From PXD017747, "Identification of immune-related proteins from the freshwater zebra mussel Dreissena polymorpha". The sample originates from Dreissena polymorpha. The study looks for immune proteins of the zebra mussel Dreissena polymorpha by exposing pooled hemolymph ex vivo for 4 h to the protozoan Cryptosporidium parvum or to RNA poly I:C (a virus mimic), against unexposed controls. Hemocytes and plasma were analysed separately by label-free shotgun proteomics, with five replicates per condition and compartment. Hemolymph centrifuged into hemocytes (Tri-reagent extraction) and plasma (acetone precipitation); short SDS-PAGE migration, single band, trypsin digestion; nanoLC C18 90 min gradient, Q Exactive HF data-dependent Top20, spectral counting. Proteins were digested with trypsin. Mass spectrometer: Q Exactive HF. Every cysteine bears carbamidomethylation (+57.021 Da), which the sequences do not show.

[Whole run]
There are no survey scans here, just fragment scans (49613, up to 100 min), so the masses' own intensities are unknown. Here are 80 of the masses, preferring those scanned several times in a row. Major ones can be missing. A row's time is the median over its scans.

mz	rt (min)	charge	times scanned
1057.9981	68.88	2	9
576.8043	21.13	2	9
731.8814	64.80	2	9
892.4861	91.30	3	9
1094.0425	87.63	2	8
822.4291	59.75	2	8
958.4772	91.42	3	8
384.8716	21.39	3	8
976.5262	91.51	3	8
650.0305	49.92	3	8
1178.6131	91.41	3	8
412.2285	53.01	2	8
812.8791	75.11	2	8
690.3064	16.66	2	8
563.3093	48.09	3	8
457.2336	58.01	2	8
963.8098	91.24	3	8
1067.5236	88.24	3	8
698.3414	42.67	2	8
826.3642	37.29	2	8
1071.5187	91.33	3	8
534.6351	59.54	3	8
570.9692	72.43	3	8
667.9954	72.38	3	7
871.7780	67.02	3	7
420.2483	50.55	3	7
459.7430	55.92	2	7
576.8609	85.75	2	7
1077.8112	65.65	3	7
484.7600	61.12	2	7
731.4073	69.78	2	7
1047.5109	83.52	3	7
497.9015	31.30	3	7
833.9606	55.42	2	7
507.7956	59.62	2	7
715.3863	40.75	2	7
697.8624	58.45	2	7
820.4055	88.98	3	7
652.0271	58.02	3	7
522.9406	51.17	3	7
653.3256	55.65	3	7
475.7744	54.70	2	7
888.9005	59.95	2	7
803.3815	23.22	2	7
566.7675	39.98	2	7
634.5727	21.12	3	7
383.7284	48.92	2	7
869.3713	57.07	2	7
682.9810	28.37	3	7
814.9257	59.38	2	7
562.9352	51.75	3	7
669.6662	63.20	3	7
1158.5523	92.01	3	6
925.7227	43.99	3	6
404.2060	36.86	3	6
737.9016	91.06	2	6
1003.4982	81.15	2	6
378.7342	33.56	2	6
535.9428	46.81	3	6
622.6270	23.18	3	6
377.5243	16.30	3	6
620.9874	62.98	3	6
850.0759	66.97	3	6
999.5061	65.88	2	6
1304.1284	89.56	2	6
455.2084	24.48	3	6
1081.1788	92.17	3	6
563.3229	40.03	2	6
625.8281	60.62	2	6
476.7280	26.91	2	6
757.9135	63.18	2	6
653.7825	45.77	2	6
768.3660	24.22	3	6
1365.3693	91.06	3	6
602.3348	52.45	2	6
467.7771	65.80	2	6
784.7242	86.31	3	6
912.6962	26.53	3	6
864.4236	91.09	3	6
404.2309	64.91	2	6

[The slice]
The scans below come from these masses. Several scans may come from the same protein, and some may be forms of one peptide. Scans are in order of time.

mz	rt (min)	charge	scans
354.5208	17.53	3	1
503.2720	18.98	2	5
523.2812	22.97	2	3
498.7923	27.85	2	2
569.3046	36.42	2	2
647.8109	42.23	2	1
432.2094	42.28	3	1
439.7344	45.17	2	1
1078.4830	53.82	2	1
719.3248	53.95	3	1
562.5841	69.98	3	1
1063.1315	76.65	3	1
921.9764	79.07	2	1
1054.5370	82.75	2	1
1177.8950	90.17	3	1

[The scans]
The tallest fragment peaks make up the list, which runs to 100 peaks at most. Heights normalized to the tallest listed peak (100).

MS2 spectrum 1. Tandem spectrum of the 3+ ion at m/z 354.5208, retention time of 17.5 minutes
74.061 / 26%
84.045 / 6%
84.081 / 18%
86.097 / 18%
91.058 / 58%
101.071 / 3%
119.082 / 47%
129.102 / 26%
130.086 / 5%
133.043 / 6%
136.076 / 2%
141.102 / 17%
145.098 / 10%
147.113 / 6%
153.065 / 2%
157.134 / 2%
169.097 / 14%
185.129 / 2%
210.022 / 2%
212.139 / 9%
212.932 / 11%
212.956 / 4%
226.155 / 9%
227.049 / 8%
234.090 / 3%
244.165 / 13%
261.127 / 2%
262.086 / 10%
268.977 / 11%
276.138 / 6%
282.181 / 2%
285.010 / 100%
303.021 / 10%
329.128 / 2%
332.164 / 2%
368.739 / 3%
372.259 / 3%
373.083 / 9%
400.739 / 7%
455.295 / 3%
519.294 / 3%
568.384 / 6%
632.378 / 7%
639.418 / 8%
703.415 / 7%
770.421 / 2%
Fragment matches: y1 at 147.113, y1++ at 74.061, y2 at 244.165, y3 at 372.259, y4 at 519.294, y5 at 632.378, y6 at 703.415, y7++ at 400.739, b2 at 262.086, y1-H2O at 129.102, y1-NH3 at 130.086, y2-H2O at 226.155, y4-CH4SO at 455.295, y5-CH4SO at 568.384, y6-CH4SO at 639.418, y7-CH4SO++ at 368.739, a2 at 234.090, internal-PAL at 282.181, internal-CPA at 329.128, internal-ALM(+15.99) at 332.164, K-NH3 immonium at 84.081, L/I immonium at 86.097, C(cam) immonium at 133.043
Best hit: TCPALM(+15.99)KPK
Certainty: 99%
Protein: Sushi, von Willebrand factor type A, EGF and pentraxin domain-containing protein 1 (DPMN_082738, A0A9D3Y9T2)

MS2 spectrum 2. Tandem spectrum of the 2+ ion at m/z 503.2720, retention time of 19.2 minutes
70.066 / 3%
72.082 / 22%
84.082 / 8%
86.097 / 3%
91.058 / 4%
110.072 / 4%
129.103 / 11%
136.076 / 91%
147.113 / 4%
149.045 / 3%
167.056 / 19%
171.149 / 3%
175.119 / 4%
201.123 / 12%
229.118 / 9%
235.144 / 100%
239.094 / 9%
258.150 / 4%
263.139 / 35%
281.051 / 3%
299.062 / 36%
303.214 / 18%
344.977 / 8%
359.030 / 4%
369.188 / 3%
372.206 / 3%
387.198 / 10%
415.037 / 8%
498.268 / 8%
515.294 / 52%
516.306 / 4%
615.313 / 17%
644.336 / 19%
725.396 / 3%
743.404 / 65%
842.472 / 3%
Fragment matches: y1 at 147.113, y2 at 303.214, y4 at 515.294, y4++ at 258.150, y5 at 644.336, y6 at 743.404, y6++ at 372.206, y7 at 842.472, b2 at 263.139, y1-H2O at 129.103, y4-NH3 at 498.268, y6-H2O at 725.396, a2 at 235.144, internal-VE-CO at 201.123, internal-VE at 229.118, internal-PDR at 369.188, P immonium at 70.066, V immonium at 72.082, K-NH3 immonium at 84.082, Y immonium at 136.076
Best hit: YVVEPDRK
Certainty: 99%
Protein: Sushi, von Willebrand factor type A, EGF and pentraxin domain-containing protein 1 (DPMN_082738, A0A9D3Y9T2)

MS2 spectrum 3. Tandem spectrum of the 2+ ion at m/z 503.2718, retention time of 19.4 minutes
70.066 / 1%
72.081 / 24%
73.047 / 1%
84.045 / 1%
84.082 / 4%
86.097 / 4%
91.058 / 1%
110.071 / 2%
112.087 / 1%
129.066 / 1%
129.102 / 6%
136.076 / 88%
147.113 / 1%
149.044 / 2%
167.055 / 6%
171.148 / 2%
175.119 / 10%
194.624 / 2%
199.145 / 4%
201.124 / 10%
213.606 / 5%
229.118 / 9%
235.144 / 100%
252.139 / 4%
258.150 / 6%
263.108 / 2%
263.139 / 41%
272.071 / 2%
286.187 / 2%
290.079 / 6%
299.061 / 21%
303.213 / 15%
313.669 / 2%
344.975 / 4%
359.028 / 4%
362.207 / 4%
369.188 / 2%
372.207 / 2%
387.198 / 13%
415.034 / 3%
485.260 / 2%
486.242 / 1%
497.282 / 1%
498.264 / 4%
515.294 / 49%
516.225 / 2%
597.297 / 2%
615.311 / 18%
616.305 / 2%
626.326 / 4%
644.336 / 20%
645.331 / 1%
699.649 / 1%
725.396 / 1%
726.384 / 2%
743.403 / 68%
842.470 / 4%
Same precursor as scan 2 and at about the same time. The peaks in common include scan 2's y1, y2, y4, y4++, y5, y6, y6++ and y7.
Fragment matches: y1 at 147.113, y2 at 303.213, y4 at 515.294, y4++ at 258.150, y5 at 644.336, y6 at 743.403, y6++ at 372.207, y7 at 842.470, b2 at 263.139, b3 at 362.207, y1-H2O at 129.102, y2-NH3 at 286.187, y4-H2O at 497.282, y4-NH3 at 498.264, y5-H2O at 626.326, y5-H2O++ at 313.669, y6-H2O at 725.396, y6-NH3 at 726.384, a2 at 235.144, internal-VV-CO at 171.148, internal-VV at 199.145, internal-VE-CO at 201.124, internal-VE at 229.118, internal-PDR at 369.188, P immonium at 70.066, V immonium at 72.081, E-H2O immonium at 84.045, K-NH3 immonium at 84.082, R-NH3 immonium at 112.087, Y immonium at 136.076
Best hit: YVVEPDRK
Certainty: 99%
Protein: Sushi, von Willebrand factor type A, EGF and pentraxin domain-containing protein 1 (DPMN_082738, A0A9D3Y9T2)

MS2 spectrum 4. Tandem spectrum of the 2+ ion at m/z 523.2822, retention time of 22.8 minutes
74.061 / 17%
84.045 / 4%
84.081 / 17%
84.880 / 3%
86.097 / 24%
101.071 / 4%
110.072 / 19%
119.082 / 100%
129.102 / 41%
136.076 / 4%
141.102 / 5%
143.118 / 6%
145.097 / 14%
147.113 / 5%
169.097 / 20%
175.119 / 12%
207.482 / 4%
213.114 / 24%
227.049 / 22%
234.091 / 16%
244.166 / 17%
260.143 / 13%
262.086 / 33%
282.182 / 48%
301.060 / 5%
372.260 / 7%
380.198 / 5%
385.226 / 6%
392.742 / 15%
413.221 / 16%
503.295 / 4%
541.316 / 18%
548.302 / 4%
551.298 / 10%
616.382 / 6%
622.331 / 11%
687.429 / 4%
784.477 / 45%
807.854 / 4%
Relative to scan 1, this peptide measures about 15.99 Da lighter. Recurring here: scan 1's b2, y1, y2 and y3. Shifted by that mass, divided by the ion's charge: that scan's y5 to 616.382, y6 to 687.429, y7++ to 392.742.
Fragment matches: y1 at 147.113, y2 at 244.166, y3 at 372.260, y5 at 616.382, y6 at 687.429, y7 at 784.477, y7++ at 392.742, b2 at 262.086, y1-H2O at 129.102, a1 at 74.061, a2 at 234.091, internal-PAL at 282.182, internal-PALM at 413.221, internal-PALMK at 541.316, K-NH3 immonium at 84.081, L/I immonium at 86.097
Best hit: TCPALMKPK
Certainty: 99%
Protein: Sushi, von Willebrand factor type A, EGF and pentraxin domain-containing protein 1 (DPMN_082738, A0A9D3Y9T2)

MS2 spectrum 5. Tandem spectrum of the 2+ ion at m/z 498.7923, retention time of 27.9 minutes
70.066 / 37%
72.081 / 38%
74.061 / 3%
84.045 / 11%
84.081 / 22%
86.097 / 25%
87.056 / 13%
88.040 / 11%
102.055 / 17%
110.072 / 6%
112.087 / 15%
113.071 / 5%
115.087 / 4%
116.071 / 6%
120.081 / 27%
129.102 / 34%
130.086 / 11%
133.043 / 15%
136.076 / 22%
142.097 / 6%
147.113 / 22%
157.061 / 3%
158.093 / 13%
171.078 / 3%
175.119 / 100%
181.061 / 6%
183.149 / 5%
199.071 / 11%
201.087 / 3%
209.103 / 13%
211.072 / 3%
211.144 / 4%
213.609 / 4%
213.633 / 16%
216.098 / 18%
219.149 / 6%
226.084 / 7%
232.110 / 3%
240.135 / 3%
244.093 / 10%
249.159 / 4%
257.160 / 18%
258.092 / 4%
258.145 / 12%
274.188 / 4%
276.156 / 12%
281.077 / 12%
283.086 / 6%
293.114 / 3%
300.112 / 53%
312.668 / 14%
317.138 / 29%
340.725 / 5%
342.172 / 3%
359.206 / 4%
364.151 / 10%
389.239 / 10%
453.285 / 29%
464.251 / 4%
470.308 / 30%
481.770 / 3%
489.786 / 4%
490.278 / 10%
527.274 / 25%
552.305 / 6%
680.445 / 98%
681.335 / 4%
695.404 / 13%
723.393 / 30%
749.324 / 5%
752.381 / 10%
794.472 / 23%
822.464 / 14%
Fragment matches: y1 at 175.119, y2 at 274.188, y4 at 470.308, y6 at 680.445, y6++ at 340.725, b2 at 317.138, b4 at 527.274, b5++ at 312.668, b6 at 723.393, b7 at 822.464, y1-NH3 at 158.093, y2-NH3 at 257.160, y4-NH3 at 453.285, b2-NH3 at 300.112, a1 at 133.043, a6 at 695.404, a7 at 794.472, parent-H2O++ at 489.786, parent-NH3++ at 490.278, internal-PL-CO at 183.149, internal-PL at 211.144, P immonium at 70.066, V immonium at 72.081, L/I immonium at 86.097, R-NH3 immonium at 112.087
Best hit: CRPLPVVR
Certainty: 95%
Protein: Sushi, von Willebrand factor type A, EGF and pentraxin domain-containing protein 1 (DPMN_082738, A0A9D3Y9T2)

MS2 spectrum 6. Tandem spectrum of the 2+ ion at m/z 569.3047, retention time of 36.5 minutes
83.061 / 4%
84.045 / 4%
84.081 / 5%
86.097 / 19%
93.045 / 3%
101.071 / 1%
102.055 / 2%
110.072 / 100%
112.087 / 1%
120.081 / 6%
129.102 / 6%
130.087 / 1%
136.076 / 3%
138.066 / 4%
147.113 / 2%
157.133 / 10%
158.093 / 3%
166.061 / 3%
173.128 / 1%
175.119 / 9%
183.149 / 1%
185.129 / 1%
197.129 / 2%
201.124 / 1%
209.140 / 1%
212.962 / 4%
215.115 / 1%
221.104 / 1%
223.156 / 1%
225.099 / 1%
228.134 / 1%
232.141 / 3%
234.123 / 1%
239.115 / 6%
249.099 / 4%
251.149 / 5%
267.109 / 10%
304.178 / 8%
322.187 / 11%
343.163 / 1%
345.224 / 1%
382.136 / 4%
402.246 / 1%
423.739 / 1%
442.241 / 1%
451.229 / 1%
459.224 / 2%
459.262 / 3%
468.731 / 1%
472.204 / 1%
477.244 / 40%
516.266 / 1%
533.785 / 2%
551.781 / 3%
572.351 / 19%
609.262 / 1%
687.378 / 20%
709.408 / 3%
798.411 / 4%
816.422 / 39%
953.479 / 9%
Fragment matches: y1 at 175.119, y2 at 232.141, y3 at 345.224, y4 at 459.262, y5 at 572.351, y6 at 687.378, y7 at 816.422, y8 at 953.479, y8++ at 477.244, y9++ at 533.785, b2 at 185.129, b3 at 322.187, b4 at 451.229, y1-NH3 at 158.093, y2-NH3 at 215.115, y4-NH3 at 442.241, y7-H2O at 798.411, y8-NH3++ at 468.731, b3-H2O at 304.178, a2 at 157.133, internal-LH-CO at 223.156, internal-LN at 228.134, internal-HE-CO at 239.115, internal-HE-H2O at 249.099, internal-LH at 251.149, internal-HE at 267.109, internal-DLN at 343.163, internal-HED at 382.136, internal-EDLN at 472.204, E-H2O immonium at 84.045, L/I immonium at 86.097, E immonium at 102.055, H immonium at 110.072, R-NH3 immonium at 112.087
Best hit: ALHEDLNIGR
Certainty: 99%
Protein: Sushi, von Willebrand factor type A, EGF and pentraxin domain-containing protein 1 (DPMN_082738, A0A9D3Y9T2)

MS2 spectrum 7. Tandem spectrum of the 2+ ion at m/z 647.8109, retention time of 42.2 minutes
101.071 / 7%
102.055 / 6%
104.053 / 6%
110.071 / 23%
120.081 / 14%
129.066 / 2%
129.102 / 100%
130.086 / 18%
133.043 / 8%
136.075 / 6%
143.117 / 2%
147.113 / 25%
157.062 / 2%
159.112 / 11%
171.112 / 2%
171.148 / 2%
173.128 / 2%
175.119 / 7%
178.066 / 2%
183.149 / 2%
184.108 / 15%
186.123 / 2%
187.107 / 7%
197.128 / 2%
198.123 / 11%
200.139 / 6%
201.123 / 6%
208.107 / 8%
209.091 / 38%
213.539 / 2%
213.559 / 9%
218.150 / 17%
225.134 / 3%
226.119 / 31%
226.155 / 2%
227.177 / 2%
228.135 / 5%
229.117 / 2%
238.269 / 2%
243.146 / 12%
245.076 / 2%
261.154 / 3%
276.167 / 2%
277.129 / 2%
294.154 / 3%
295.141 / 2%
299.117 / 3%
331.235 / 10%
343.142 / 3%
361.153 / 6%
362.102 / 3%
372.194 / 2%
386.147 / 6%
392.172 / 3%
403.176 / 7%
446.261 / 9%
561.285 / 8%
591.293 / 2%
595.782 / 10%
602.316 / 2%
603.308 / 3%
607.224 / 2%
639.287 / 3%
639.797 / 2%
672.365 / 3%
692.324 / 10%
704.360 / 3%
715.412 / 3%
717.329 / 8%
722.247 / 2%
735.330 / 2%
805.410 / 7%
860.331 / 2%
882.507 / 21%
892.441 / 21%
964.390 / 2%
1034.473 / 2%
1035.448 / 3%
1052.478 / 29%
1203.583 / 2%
Fragment matches: y1 at 147.113, y2 at 218.150, y3 at 331.235, y4 at 446.261, y5 at 561.285, y6 at 692.324, y7 at 805.410, y8 at 892.441, y9 at 1052.478, b2 at 243.146, b3 at 403.176, b8 at 964.390, y1-H2O at 129.102, y1-NH3 at 130.086, y2-H2O at 200.139, y2-NH3 at 201.123, y9-H2O at 1034.473, y9-NH3 at 1035.448, b2-H2O at 225.134, b2-NH3 at 226.119, b3-NH3 at 386.147, parent-NH3++ at 639.287, internal-CSL-H2O at 343.142, internal-CSL at 361.153, internal-MDD at 362.102, M immonium at 104.053, C(cam) immonium at 133.043
Best hit: NKCSLMDDLAK
Certainty: 99%
Protein: Sushi, von Willebrand factor type A, EGF and pentraxin domain-containing protein 1 (DPMN_082738, A0A9D3Y9T2)

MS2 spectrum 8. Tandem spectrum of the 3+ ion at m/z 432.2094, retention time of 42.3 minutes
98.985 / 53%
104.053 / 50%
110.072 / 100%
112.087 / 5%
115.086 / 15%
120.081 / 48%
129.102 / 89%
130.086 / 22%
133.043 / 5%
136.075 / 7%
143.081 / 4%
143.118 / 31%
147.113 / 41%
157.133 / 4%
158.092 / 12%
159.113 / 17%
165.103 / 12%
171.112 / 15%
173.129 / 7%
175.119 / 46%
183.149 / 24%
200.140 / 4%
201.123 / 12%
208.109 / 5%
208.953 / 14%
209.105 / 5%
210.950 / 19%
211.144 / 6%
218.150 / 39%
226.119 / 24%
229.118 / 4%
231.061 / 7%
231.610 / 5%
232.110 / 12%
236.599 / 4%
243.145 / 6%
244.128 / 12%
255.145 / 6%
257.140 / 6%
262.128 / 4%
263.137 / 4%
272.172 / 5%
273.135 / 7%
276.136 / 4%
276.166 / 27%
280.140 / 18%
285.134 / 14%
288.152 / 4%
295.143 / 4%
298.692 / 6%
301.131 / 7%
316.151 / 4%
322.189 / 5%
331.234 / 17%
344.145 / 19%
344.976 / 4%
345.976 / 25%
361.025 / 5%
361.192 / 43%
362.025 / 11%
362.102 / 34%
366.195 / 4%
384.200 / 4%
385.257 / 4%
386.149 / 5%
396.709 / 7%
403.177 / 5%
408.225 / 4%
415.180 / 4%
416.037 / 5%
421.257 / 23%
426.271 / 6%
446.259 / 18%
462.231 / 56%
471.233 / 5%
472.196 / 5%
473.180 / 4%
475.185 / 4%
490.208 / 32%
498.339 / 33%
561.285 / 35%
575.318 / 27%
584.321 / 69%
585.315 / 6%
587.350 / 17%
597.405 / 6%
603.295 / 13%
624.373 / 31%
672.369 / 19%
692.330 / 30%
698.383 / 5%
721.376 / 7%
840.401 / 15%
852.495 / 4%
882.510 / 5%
The same neutral mass as scan 7, at another charge and at about the same time. Shared peaks include that scan's b2, b3, y1, y2, y3, y4, y5 and y6.
Fragment matches: y1 at 147.113, y2 at 218.150, y3 at 331.234, y4 at 446.259, y5 at 561.285, y6 at 692.330, b2 at 243.145, b3 at 403.177, b4 at 490.208, b5 at 603.295, y1-H2O at 129.102, y1-NH3 at 130.086, y2-H2O at 200.140, y2-NH3 at 201.123, b2-NH3 at 226.119, b3-NH3 at 386.149, b4-H2O at 472.196, b4-NH3 at 473.180, b4-H2O++ at 236.599, internal-DDL at 344.145, internal-MDD at 362.102, internal-DDLA at 415.180, internal-LMDD at 475.185, M immonium at 104.053, C(cam) immonium at 133.043
Best hit: NKCSLMDDLAK
Certainty: 99%
Protein: Sushi, von Willebrand factor type A, EGF and pentraxin domain-containing protein 1 (DPMN_082738, A0A9D3Y9T2)

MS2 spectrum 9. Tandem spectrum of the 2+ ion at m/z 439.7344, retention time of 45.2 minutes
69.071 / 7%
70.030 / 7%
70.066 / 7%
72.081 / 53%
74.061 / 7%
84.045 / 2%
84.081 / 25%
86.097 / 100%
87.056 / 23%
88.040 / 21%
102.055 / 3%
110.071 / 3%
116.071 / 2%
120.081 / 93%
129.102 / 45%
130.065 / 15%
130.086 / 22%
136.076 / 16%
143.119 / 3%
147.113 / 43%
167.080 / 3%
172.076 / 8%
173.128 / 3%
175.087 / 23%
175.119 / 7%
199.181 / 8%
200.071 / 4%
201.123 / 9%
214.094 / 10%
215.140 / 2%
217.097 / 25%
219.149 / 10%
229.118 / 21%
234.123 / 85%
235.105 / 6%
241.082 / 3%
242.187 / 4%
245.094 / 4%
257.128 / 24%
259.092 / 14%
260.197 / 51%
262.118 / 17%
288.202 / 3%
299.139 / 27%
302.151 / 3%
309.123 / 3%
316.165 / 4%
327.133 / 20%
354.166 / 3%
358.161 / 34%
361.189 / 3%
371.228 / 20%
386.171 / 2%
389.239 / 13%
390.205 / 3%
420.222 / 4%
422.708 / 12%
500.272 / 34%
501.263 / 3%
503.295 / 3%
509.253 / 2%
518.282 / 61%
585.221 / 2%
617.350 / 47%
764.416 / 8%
Fragment matches: y1 at 147.113, y2 at 260.197, y3 at 389.239, y4 at 518.282, y5 at 617.350, y6 at 764.416, b2 at 262.118, b3 at 361.189, y1-H2O at 129.102, y1-NH3 at 130.086, y2-H2O at 242.187, y3-H2O at 371.228, y4-H2O at 500.272, b2-NH3 at 245.094, a1 at 87.056, a2 at 234.123, internal-VE-CO at 201.123, internal-VE at 229.118, internal-EE-H2O at 241.082, internal-EE at 259.092, internal-VEE at 358.161, V immonium at 72.081, E-H2O immonium at 84.045, K-NH3 immonium at 84.081, L/I immonium at 86.097, E immonium at 102.055, F immonium at 120.081
Best hit: NFVEEIK
Certainty: 50%
Other possibilities: NFVEELK 50%
These differ only by I and L, which have the same mass.
Protein: Sushi, von Willebrand factor type A, EGF and pentraxin domain-containing protein 1 (DPMN_082738, A0A9D3Y9T2)

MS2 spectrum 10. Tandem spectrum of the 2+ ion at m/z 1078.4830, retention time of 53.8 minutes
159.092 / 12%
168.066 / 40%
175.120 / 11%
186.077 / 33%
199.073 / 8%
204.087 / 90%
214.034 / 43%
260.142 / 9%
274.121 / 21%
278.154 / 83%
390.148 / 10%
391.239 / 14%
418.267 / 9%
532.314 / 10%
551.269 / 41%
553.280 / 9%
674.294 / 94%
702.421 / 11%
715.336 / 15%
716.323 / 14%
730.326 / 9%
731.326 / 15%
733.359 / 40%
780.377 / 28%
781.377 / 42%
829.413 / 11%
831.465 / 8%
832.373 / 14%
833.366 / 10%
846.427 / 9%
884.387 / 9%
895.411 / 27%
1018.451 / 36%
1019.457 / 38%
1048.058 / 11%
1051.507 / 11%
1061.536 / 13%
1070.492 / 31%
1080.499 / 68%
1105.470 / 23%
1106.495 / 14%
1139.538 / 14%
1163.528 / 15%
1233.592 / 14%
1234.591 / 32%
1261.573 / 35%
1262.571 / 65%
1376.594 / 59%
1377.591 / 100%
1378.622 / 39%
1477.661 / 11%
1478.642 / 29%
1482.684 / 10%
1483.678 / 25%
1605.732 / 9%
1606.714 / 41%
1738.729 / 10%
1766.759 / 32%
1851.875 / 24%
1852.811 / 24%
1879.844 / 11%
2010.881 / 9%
Fragment matches: y2 at 278.154, y3 at 391.239, y4 at 551.269, y6 at 780.377, y7 at 895.411, y9 at 1051.507, y13 at 1482.684, b2 at 274.121, b5 at 674.294, b6 at 731.326, b7 at 832.373, b8 at 1018.451, b9 at 1105.470, b11 at 1261.573, b12 at 1376.594, b13 at 1477.661, b14 at 1605.732, y2-H2O at 260.142, b13-H2O++ at 730.326, internal-TQC at 390.148, W immonium at 159.092, b8 isotope at 1019.457
Best hit: ICREDGTWSGVDTQCIMK
Certainty: 99%
Protein: Sushi, von Willebrand factor type A, EGF and pentraxin domain-containing protein 1 (DPMN_082738, A0A9D3Y9T2)

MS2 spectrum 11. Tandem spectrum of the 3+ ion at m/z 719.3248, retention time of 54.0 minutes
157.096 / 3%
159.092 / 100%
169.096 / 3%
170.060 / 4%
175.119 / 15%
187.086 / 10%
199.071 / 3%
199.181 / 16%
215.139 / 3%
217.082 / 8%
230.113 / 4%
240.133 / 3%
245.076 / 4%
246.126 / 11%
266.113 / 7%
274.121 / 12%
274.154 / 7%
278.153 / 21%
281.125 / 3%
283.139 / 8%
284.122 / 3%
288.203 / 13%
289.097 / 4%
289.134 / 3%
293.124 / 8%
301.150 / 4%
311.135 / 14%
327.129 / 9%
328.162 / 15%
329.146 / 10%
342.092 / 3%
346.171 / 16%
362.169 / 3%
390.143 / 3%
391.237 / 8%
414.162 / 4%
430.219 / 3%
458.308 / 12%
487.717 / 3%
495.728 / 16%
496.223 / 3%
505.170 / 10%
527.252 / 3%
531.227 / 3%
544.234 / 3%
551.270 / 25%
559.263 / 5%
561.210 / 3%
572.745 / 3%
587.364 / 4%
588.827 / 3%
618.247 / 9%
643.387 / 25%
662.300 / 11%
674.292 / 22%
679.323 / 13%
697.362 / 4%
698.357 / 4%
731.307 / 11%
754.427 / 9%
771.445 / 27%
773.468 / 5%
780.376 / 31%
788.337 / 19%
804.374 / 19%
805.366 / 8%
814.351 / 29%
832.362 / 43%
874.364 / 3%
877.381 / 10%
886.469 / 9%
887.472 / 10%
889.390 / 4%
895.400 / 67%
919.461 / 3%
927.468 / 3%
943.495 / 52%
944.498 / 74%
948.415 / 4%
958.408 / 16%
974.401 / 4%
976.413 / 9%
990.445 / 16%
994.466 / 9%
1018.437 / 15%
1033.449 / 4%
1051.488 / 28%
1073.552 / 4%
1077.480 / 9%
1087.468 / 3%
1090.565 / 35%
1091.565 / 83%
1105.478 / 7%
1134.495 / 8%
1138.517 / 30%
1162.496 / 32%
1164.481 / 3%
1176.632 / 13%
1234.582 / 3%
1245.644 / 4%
Same neutral mass as scan 10, at another charge and at about the same time. Shared peaks include scan 10's b8, b9, y2, y3, y4, y6, y7 and y9.
Fragment matches: y2 at 278.153, y3 at 391.237, y4 at 551.270, y5 at 679.323, y6 at 780.376, y7 at 895.400, y8 at 994.466, y9 at 1051.488, y10 at 1138.517, b2 at 274.121, b3 at 430.219, b4 at 559.263, b5 at 674.292, b6 at 731.307, b7 at 832.362, b8 at 1018.437, b9 at 1105.478, b10 at 1162.496, y5-NH3 at 662.300, y7-H2O at 877.381, b7-H2O at 814.351, b9-H2O at 1087.468, b9-H2O++ at 544.234, b10-H2O++ at 572.745, b15-H2O++ at 874.364, a2 at 246.126, a8 at 990.445, a9 at 1077.480, a10 at 1134.495, internal-GV at 157.096, internal-DT-H2O at 199.071, internal-DT at 217.082, internal-TQ at 230.113, internal-ED at 245.076, internal-QC at 289.097, internal-TQC at 390.143, internal-DTQC at 505.170, internal-CRED at 561.210, W immonium at 159.092
Best hit: ICREDGTWSGVDTQCIMK
Certainty: 99%
Protein: Sushi, von Willebrand factor type A, EGF and pentraxin domain-containing protein 1 (DPMN_082738, A0A9D3Y9T2)

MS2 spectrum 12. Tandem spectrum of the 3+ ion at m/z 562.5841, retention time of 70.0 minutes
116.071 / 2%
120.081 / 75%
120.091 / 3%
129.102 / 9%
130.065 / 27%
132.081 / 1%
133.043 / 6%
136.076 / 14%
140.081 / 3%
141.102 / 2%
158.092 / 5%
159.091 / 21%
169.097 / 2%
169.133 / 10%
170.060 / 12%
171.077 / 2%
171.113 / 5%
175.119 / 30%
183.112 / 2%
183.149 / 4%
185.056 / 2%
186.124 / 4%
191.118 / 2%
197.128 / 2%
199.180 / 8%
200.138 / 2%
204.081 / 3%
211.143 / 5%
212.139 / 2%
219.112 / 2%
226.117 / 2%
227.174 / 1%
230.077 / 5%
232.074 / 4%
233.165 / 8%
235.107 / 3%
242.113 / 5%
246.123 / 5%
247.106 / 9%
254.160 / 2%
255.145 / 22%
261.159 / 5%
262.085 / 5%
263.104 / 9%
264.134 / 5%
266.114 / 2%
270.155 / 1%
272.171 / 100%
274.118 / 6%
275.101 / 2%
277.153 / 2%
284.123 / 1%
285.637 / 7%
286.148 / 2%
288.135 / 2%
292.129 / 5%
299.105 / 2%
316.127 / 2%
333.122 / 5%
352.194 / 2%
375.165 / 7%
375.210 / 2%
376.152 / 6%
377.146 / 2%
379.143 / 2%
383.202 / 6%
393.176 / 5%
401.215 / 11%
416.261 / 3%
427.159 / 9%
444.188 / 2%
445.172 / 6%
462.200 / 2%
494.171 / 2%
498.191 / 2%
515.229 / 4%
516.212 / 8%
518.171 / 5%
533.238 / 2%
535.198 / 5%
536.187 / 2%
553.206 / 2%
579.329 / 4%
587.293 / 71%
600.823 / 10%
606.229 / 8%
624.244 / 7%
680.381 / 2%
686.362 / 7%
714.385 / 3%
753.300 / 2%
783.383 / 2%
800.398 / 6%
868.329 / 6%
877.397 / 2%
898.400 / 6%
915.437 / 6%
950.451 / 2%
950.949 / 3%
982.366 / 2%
Fragment matches: y1 at 175.119, y2 at 272.171, y3 at 401.215, y4 at 587.293, y5 at 686.362, y6 at 800.398, y7 at 915.437, b2 at 292.129, b3 at 393.176, b4 at 553.206, b5 at 624.244, y1-NH3 at 158.092, y2-H2O at 254.160, y2-NH3 at 255.145, y3-H2O at 383.202, y4-NH3++ at 285.637, y6-NH3 at 783.383, y7-NH3 at 898.400, b2-H2O at 274.118, b2-NH3 at 275.101, b3-H2O at 375.165, b3-NH3 at 376.152, b4-H2O at 535.198, b5-H2O at 606.229, b6-H2O at 753.300, b7-H2O at 868.329, b8-H2O at 982.366, a2 at 264.134, internal-AF-CO at 191.118, internal-CA-CO at 204.081, internal-AF at 219.112, internal-DN at 230.077, internal-CA at 232.074, internal-FD-CO at 235.107, internal-TC at 262.085, internal-FD at 263.104, internal-WE-CO at 288.135, internal-WE at 316.127, internal-TCA at 333.122, internal-FDN at 377.146, internal-CAF at 379.143, internal-CAFD at 494.171, F immonium at 120.081, C(cam) immonium at 133.043, Y immonium at 136.076, W immonium at 159.091
Best hit: QYTCAFDNVWEPR
Certainty: 99%
Protein: Sushi, von Willebrand factor type A, EGF and pentraxin domain-containing protein 1 (DPMN_082738, A0A9D3Y9T2)

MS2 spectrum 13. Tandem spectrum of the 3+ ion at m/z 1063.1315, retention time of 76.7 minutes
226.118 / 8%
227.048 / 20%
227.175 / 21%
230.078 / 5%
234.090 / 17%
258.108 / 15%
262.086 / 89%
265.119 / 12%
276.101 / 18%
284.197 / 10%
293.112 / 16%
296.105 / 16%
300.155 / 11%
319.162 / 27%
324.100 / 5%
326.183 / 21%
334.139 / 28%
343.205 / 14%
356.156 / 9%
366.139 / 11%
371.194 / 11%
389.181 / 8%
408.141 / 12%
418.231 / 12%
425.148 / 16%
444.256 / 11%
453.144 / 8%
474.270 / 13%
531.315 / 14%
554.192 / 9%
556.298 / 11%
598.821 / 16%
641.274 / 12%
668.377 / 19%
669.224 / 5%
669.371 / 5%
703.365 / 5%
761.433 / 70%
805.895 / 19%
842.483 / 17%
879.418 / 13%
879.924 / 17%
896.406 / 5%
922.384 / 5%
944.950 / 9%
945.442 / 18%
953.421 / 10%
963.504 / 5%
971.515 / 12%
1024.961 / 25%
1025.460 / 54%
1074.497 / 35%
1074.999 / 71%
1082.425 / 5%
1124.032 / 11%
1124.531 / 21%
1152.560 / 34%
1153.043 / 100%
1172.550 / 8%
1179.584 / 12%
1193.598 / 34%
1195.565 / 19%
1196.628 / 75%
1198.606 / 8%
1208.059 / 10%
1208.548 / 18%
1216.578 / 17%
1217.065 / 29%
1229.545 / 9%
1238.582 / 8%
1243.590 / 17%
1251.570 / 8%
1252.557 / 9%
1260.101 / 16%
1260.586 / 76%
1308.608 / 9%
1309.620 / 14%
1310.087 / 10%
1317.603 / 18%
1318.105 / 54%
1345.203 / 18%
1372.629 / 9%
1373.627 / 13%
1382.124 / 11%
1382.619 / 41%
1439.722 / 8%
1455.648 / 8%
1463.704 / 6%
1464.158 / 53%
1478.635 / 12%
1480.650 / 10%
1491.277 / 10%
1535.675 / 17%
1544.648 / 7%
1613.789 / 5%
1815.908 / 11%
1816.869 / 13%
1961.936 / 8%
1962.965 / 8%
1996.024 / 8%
Fragment matches: y3 at 343.205, y4 at 444.256, y7 at 761.433, y11 at 1193.598, y14++ at 805.895, y15++ at 879.418, y16++ at 944.950, y17++ at 1024.961, y18++ at 1074.497, y19++ at 1124.032, y21++ at 1216.578, y22++ at 1260.101, y23++ at 1317.603, y24++ at 1382.124, b2 at 262.086, b3 at 425.148, b4 at 554.192, b5 at 669.224, y3-NH3 at 326.183, y21-NH3++ at 1208.059, y22-NH3++ at 1251.570, y23-H2O++ at 1308.608, y24-NH3++ at 1373.627, a2 at 234.090, internal-DFA at 334.139, internal-YED at 408.141, internal-CYE at 453.144, y15++ isotope at 879.924, y17++ isotope at 1025.460, y18++ isotope at 1074.999, y19++ isotope at 1124.531, y23++ isotope at 1318.105
Best hit: TCYEDSQGVVCMFTCRPGYDFAVTPAR
Certainty: 99%
Protein: Sushi, von Willebrand factor type A, EGF and pentraxin domain-containing protein 1 (DPMN_082738, A0A9D3Y9T2)

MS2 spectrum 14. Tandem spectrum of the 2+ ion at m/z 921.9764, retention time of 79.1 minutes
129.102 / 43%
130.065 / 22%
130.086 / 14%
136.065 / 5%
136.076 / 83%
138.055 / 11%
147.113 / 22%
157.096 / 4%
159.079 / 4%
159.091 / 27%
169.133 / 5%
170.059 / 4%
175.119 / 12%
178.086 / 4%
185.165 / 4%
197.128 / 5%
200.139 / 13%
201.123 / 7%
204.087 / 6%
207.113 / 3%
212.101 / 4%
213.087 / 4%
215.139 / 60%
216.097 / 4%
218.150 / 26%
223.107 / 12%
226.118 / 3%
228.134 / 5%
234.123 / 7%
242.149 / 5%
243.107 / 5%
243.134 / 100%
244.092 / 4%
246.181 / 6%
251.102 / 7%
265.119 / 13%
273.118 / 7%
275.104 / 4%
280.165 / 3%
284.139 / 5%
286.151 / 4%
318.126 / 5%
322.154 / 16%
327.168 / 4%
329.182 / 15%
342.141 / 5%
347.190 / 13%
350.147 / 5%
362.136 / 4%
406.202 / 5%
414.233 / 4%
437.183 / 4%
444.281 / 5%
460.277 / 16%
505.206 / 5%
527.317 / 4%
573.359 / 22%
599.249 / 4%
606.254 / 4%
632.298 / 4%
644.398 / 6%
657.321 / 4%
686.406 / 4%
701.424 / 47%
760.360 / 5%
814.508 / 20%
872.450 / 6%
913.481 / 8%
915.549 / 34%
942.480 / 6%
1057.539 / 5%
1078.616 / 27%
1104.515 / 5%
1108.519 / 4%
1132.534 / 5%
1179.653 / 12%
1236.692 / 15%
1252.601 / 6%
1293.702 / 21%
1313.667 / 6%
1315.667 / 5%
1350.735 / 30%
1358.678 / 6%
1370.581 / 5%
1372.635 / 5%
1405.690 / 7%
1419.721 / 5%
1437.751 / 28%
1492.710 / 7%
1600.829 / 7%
Fragment matches: no assignments
Best hit: unknown

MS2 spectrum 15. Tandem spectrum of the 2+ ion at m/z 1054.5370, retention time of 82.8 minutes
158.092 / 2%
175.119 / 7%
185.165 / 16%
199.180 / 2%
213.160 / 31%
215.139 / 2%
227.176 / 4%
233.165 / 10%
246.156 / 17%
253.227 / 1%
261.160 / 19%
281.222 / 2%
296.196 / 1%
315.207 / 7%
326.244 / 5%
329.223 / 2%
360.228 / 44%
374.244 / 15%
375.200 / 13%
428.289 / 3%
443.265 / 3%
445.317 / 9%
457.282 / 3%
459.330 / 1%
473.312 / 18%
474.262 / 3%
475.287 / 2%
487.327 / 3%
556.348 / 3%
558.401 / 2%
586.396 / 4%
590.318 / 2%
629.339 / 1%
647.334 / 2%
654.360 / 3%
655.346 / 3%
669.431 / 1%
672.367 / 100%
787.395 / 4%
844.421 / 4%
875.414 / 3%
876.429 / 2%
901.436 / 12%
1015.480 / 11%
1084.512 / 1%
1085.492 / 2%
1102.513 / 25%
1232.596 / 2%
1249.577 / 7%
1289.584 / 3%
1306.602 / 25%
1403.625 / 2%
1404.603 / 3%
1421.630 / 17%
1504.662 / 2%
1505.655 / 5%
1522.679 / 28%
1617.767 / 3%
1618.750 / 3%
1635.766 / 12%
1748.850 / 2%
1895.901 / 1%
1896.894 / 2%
Fragment matches: y1 at 175.119, y2 at 246.156, y3 at 375.200, y4 at 474.262, y6 at 672.367, y7 at 787.395, y8 at 844.421, y9 at 901.436, y10 at 1015.480, y11 at 1102.513, y12 at 1249.577, y13 at 1306.602, y14 at 1421.630, y15 at 1522.679, y16 at 1635.766, y17 at 1748.850, y18 at 1895.901, b2 at 213.160, b3 at 360.228, b4 at 473.312, b5 at 586.396, y1-NH3 at 158.092, y6-H2O at 654.360, y6-NH3 at 655.346, y11-NH3 at 1085.492, y13-NH3 at 1289.584, y14-H2O at 1403.625, y14-NH3 at 1404.603, y15-H2O at 1504.662, y15-NH3 at 1505.655, b6-H2O at 669.431, b16-NH3 at 1617.767, a2 at 185.165, a4 at 445.317, a5 at 558.401, internal-LL-CO at 199.180, internal-LT at 215.139, internal-LL at 227.176, internal-IF-CO at 233.165, internal-IF at 261.160, internal-IFL at 374.244, internal-IFLL at 487.327, y18 isotope at 1896.894
Best hit: VIFLLTDGFSNGGDPTVEAR
Certainty: 99%
Protein: Sushi, von Willebrand factor type A, EGF and pentraxin domain-containing protein 1 (DPMN_082738, A0A9D3Y9T2)

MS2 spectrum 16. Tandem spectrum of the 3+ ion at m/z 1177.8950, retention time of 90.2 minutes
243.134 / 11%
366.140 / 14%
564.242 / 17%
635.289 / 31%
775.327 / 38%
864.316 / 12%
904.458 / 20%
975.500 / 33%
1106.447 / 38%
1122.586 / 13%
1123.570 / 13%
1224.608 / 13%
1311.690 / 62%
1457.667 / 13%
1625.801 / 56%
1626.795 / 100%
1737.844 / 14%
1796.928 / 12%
Fragment matches: y4 at 564.242, y5 at 635.289, y8 at 904.458, y9 at 975.500, y15 at 1625.801, b8 at 864.316, b10 at 1106.447, internal-LE at 243.134, y15 isotope at 1626.795
Best hit: M(+15.99)PVSDCSALELSNEIIQPASFTFAGLVACQEK isolated at M+3
Certainty: 50%
Other possibilities: M(+15.99)PVSDCSALELSNEIIQ(+0.98)PASFTFAGLVACQEK isolated at M+2 5%
The 1 Da shift has two readings: isotope or deamidation.
Protein: Sushi, von Willebrand factor type A, EGF and pentraxin domain-containing protein 1 (DPMN_082738, A0A9D3Y9T2), if the peptide is right

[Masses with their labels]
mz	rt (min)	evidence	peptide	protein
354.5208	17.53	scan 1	TCPALM(+15.99)KPK	Sushi, von Willebrand factor type A, EGF and pentraxin domain-containing protein 1 (A0A9D3Y9T2)
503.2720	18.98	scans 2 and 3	YVVEPDRK	Sushi, von Willebrand factor type A, EGF and pentraxin domain-containing protein 1 (A0A9D3Y9T2)
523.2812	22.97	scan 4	TCPALMKPK	Sushi, von Willebrand factor type A, EGF and pentraxin domain-containing protein 1 (A0A9D3Y9T2)
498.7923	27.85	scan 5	CRPLPVVR	Sushi, von Willebrand factor type A, EGF and pentraxin domain-containing protein 1 (A0A9D3Y9T2)
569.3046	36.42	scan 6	ALHEDLNIGR	Sushi, von Willebrand factor type A, EGF and pentraxin domain-containing protein 1 (A0A9D3Y9T2)
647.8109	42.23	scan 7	NKCSLMDDLAK	Sushi, von Willebrand factor type A, EGF and pentraxin domain-containing protein 1 (A0A9D3Y9T2)
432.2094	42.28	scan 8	NKCSLMDDLAK	Sushi, von Willebrand factor type A, EGF and pentraxin domain-containing protein 1 (A0A9D3Y9T2)
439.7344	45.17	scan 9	NFVEEIK (I or L uncertain)	Sushi, von Willebrand factor type A, EGF and pentraxin domain-containing protein 1 (A0A9D3Y9T2)
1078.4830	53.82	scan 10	ICREDGTWSGVDTQCIMK	Sushi, von Willebrand factor type A, EGF and pentraxin domain-containing protein 1 (A0A9D3Y9T2)
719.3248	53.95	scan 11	ICREDGTWSGVDTQCIMK	Sushi, von Willebrand factor type A, EGF and pentraxin domain-containing protein 1 (A0A9D3Y9T2)
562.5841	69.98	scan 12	QYTCAFDNVWEPR	Sushi, von Willebrand factor type A, EGF and pentraxin domain-containing protein 1 (A0A9D3Y9T2)
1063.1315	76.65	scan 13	TCYEDSQGVVCMFTCRPGYDFAVTPAR	Sushi, von Willebrand factor type A, EGF and pentraxin domain-containing protein 1 (A0A9D3Y9T2)
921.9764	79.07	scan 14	unknown	-
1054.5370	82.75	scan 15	VIFLLTDGFSNGGDPTVEAR	Sushi, von Willebrand factor type A, EGF and pentraxin domain-containing protein 1 (A0A9D3Y9T2)
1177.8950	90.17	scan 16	M(+15.99)PVSDCSALELSNEIIQPASFTFAGLVACQEK isolated at M+3 (only a guess)	Sushi, von Willebrand factor type A, EGF and pentraxin domain-containing protein 1 (A0A9D3Y9T2), if the peptide is right

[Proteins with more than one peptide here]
- Scans 1, 2, 3, 4, 5, 6, 7, 8, 9, 10, 11, 12, 13 and 15: 10 peptides of Sushi, von Willebrand factor type A, EGF and pentraxin domain-containing protein 1 (DPMN_082738, A0A9D3Y9T2). These scans cover residues 100-106, 150-160, 191-210, 260-277, 420-446, 499-506 and 738-777 of its 3661 residues. Scan 16 may belong here too.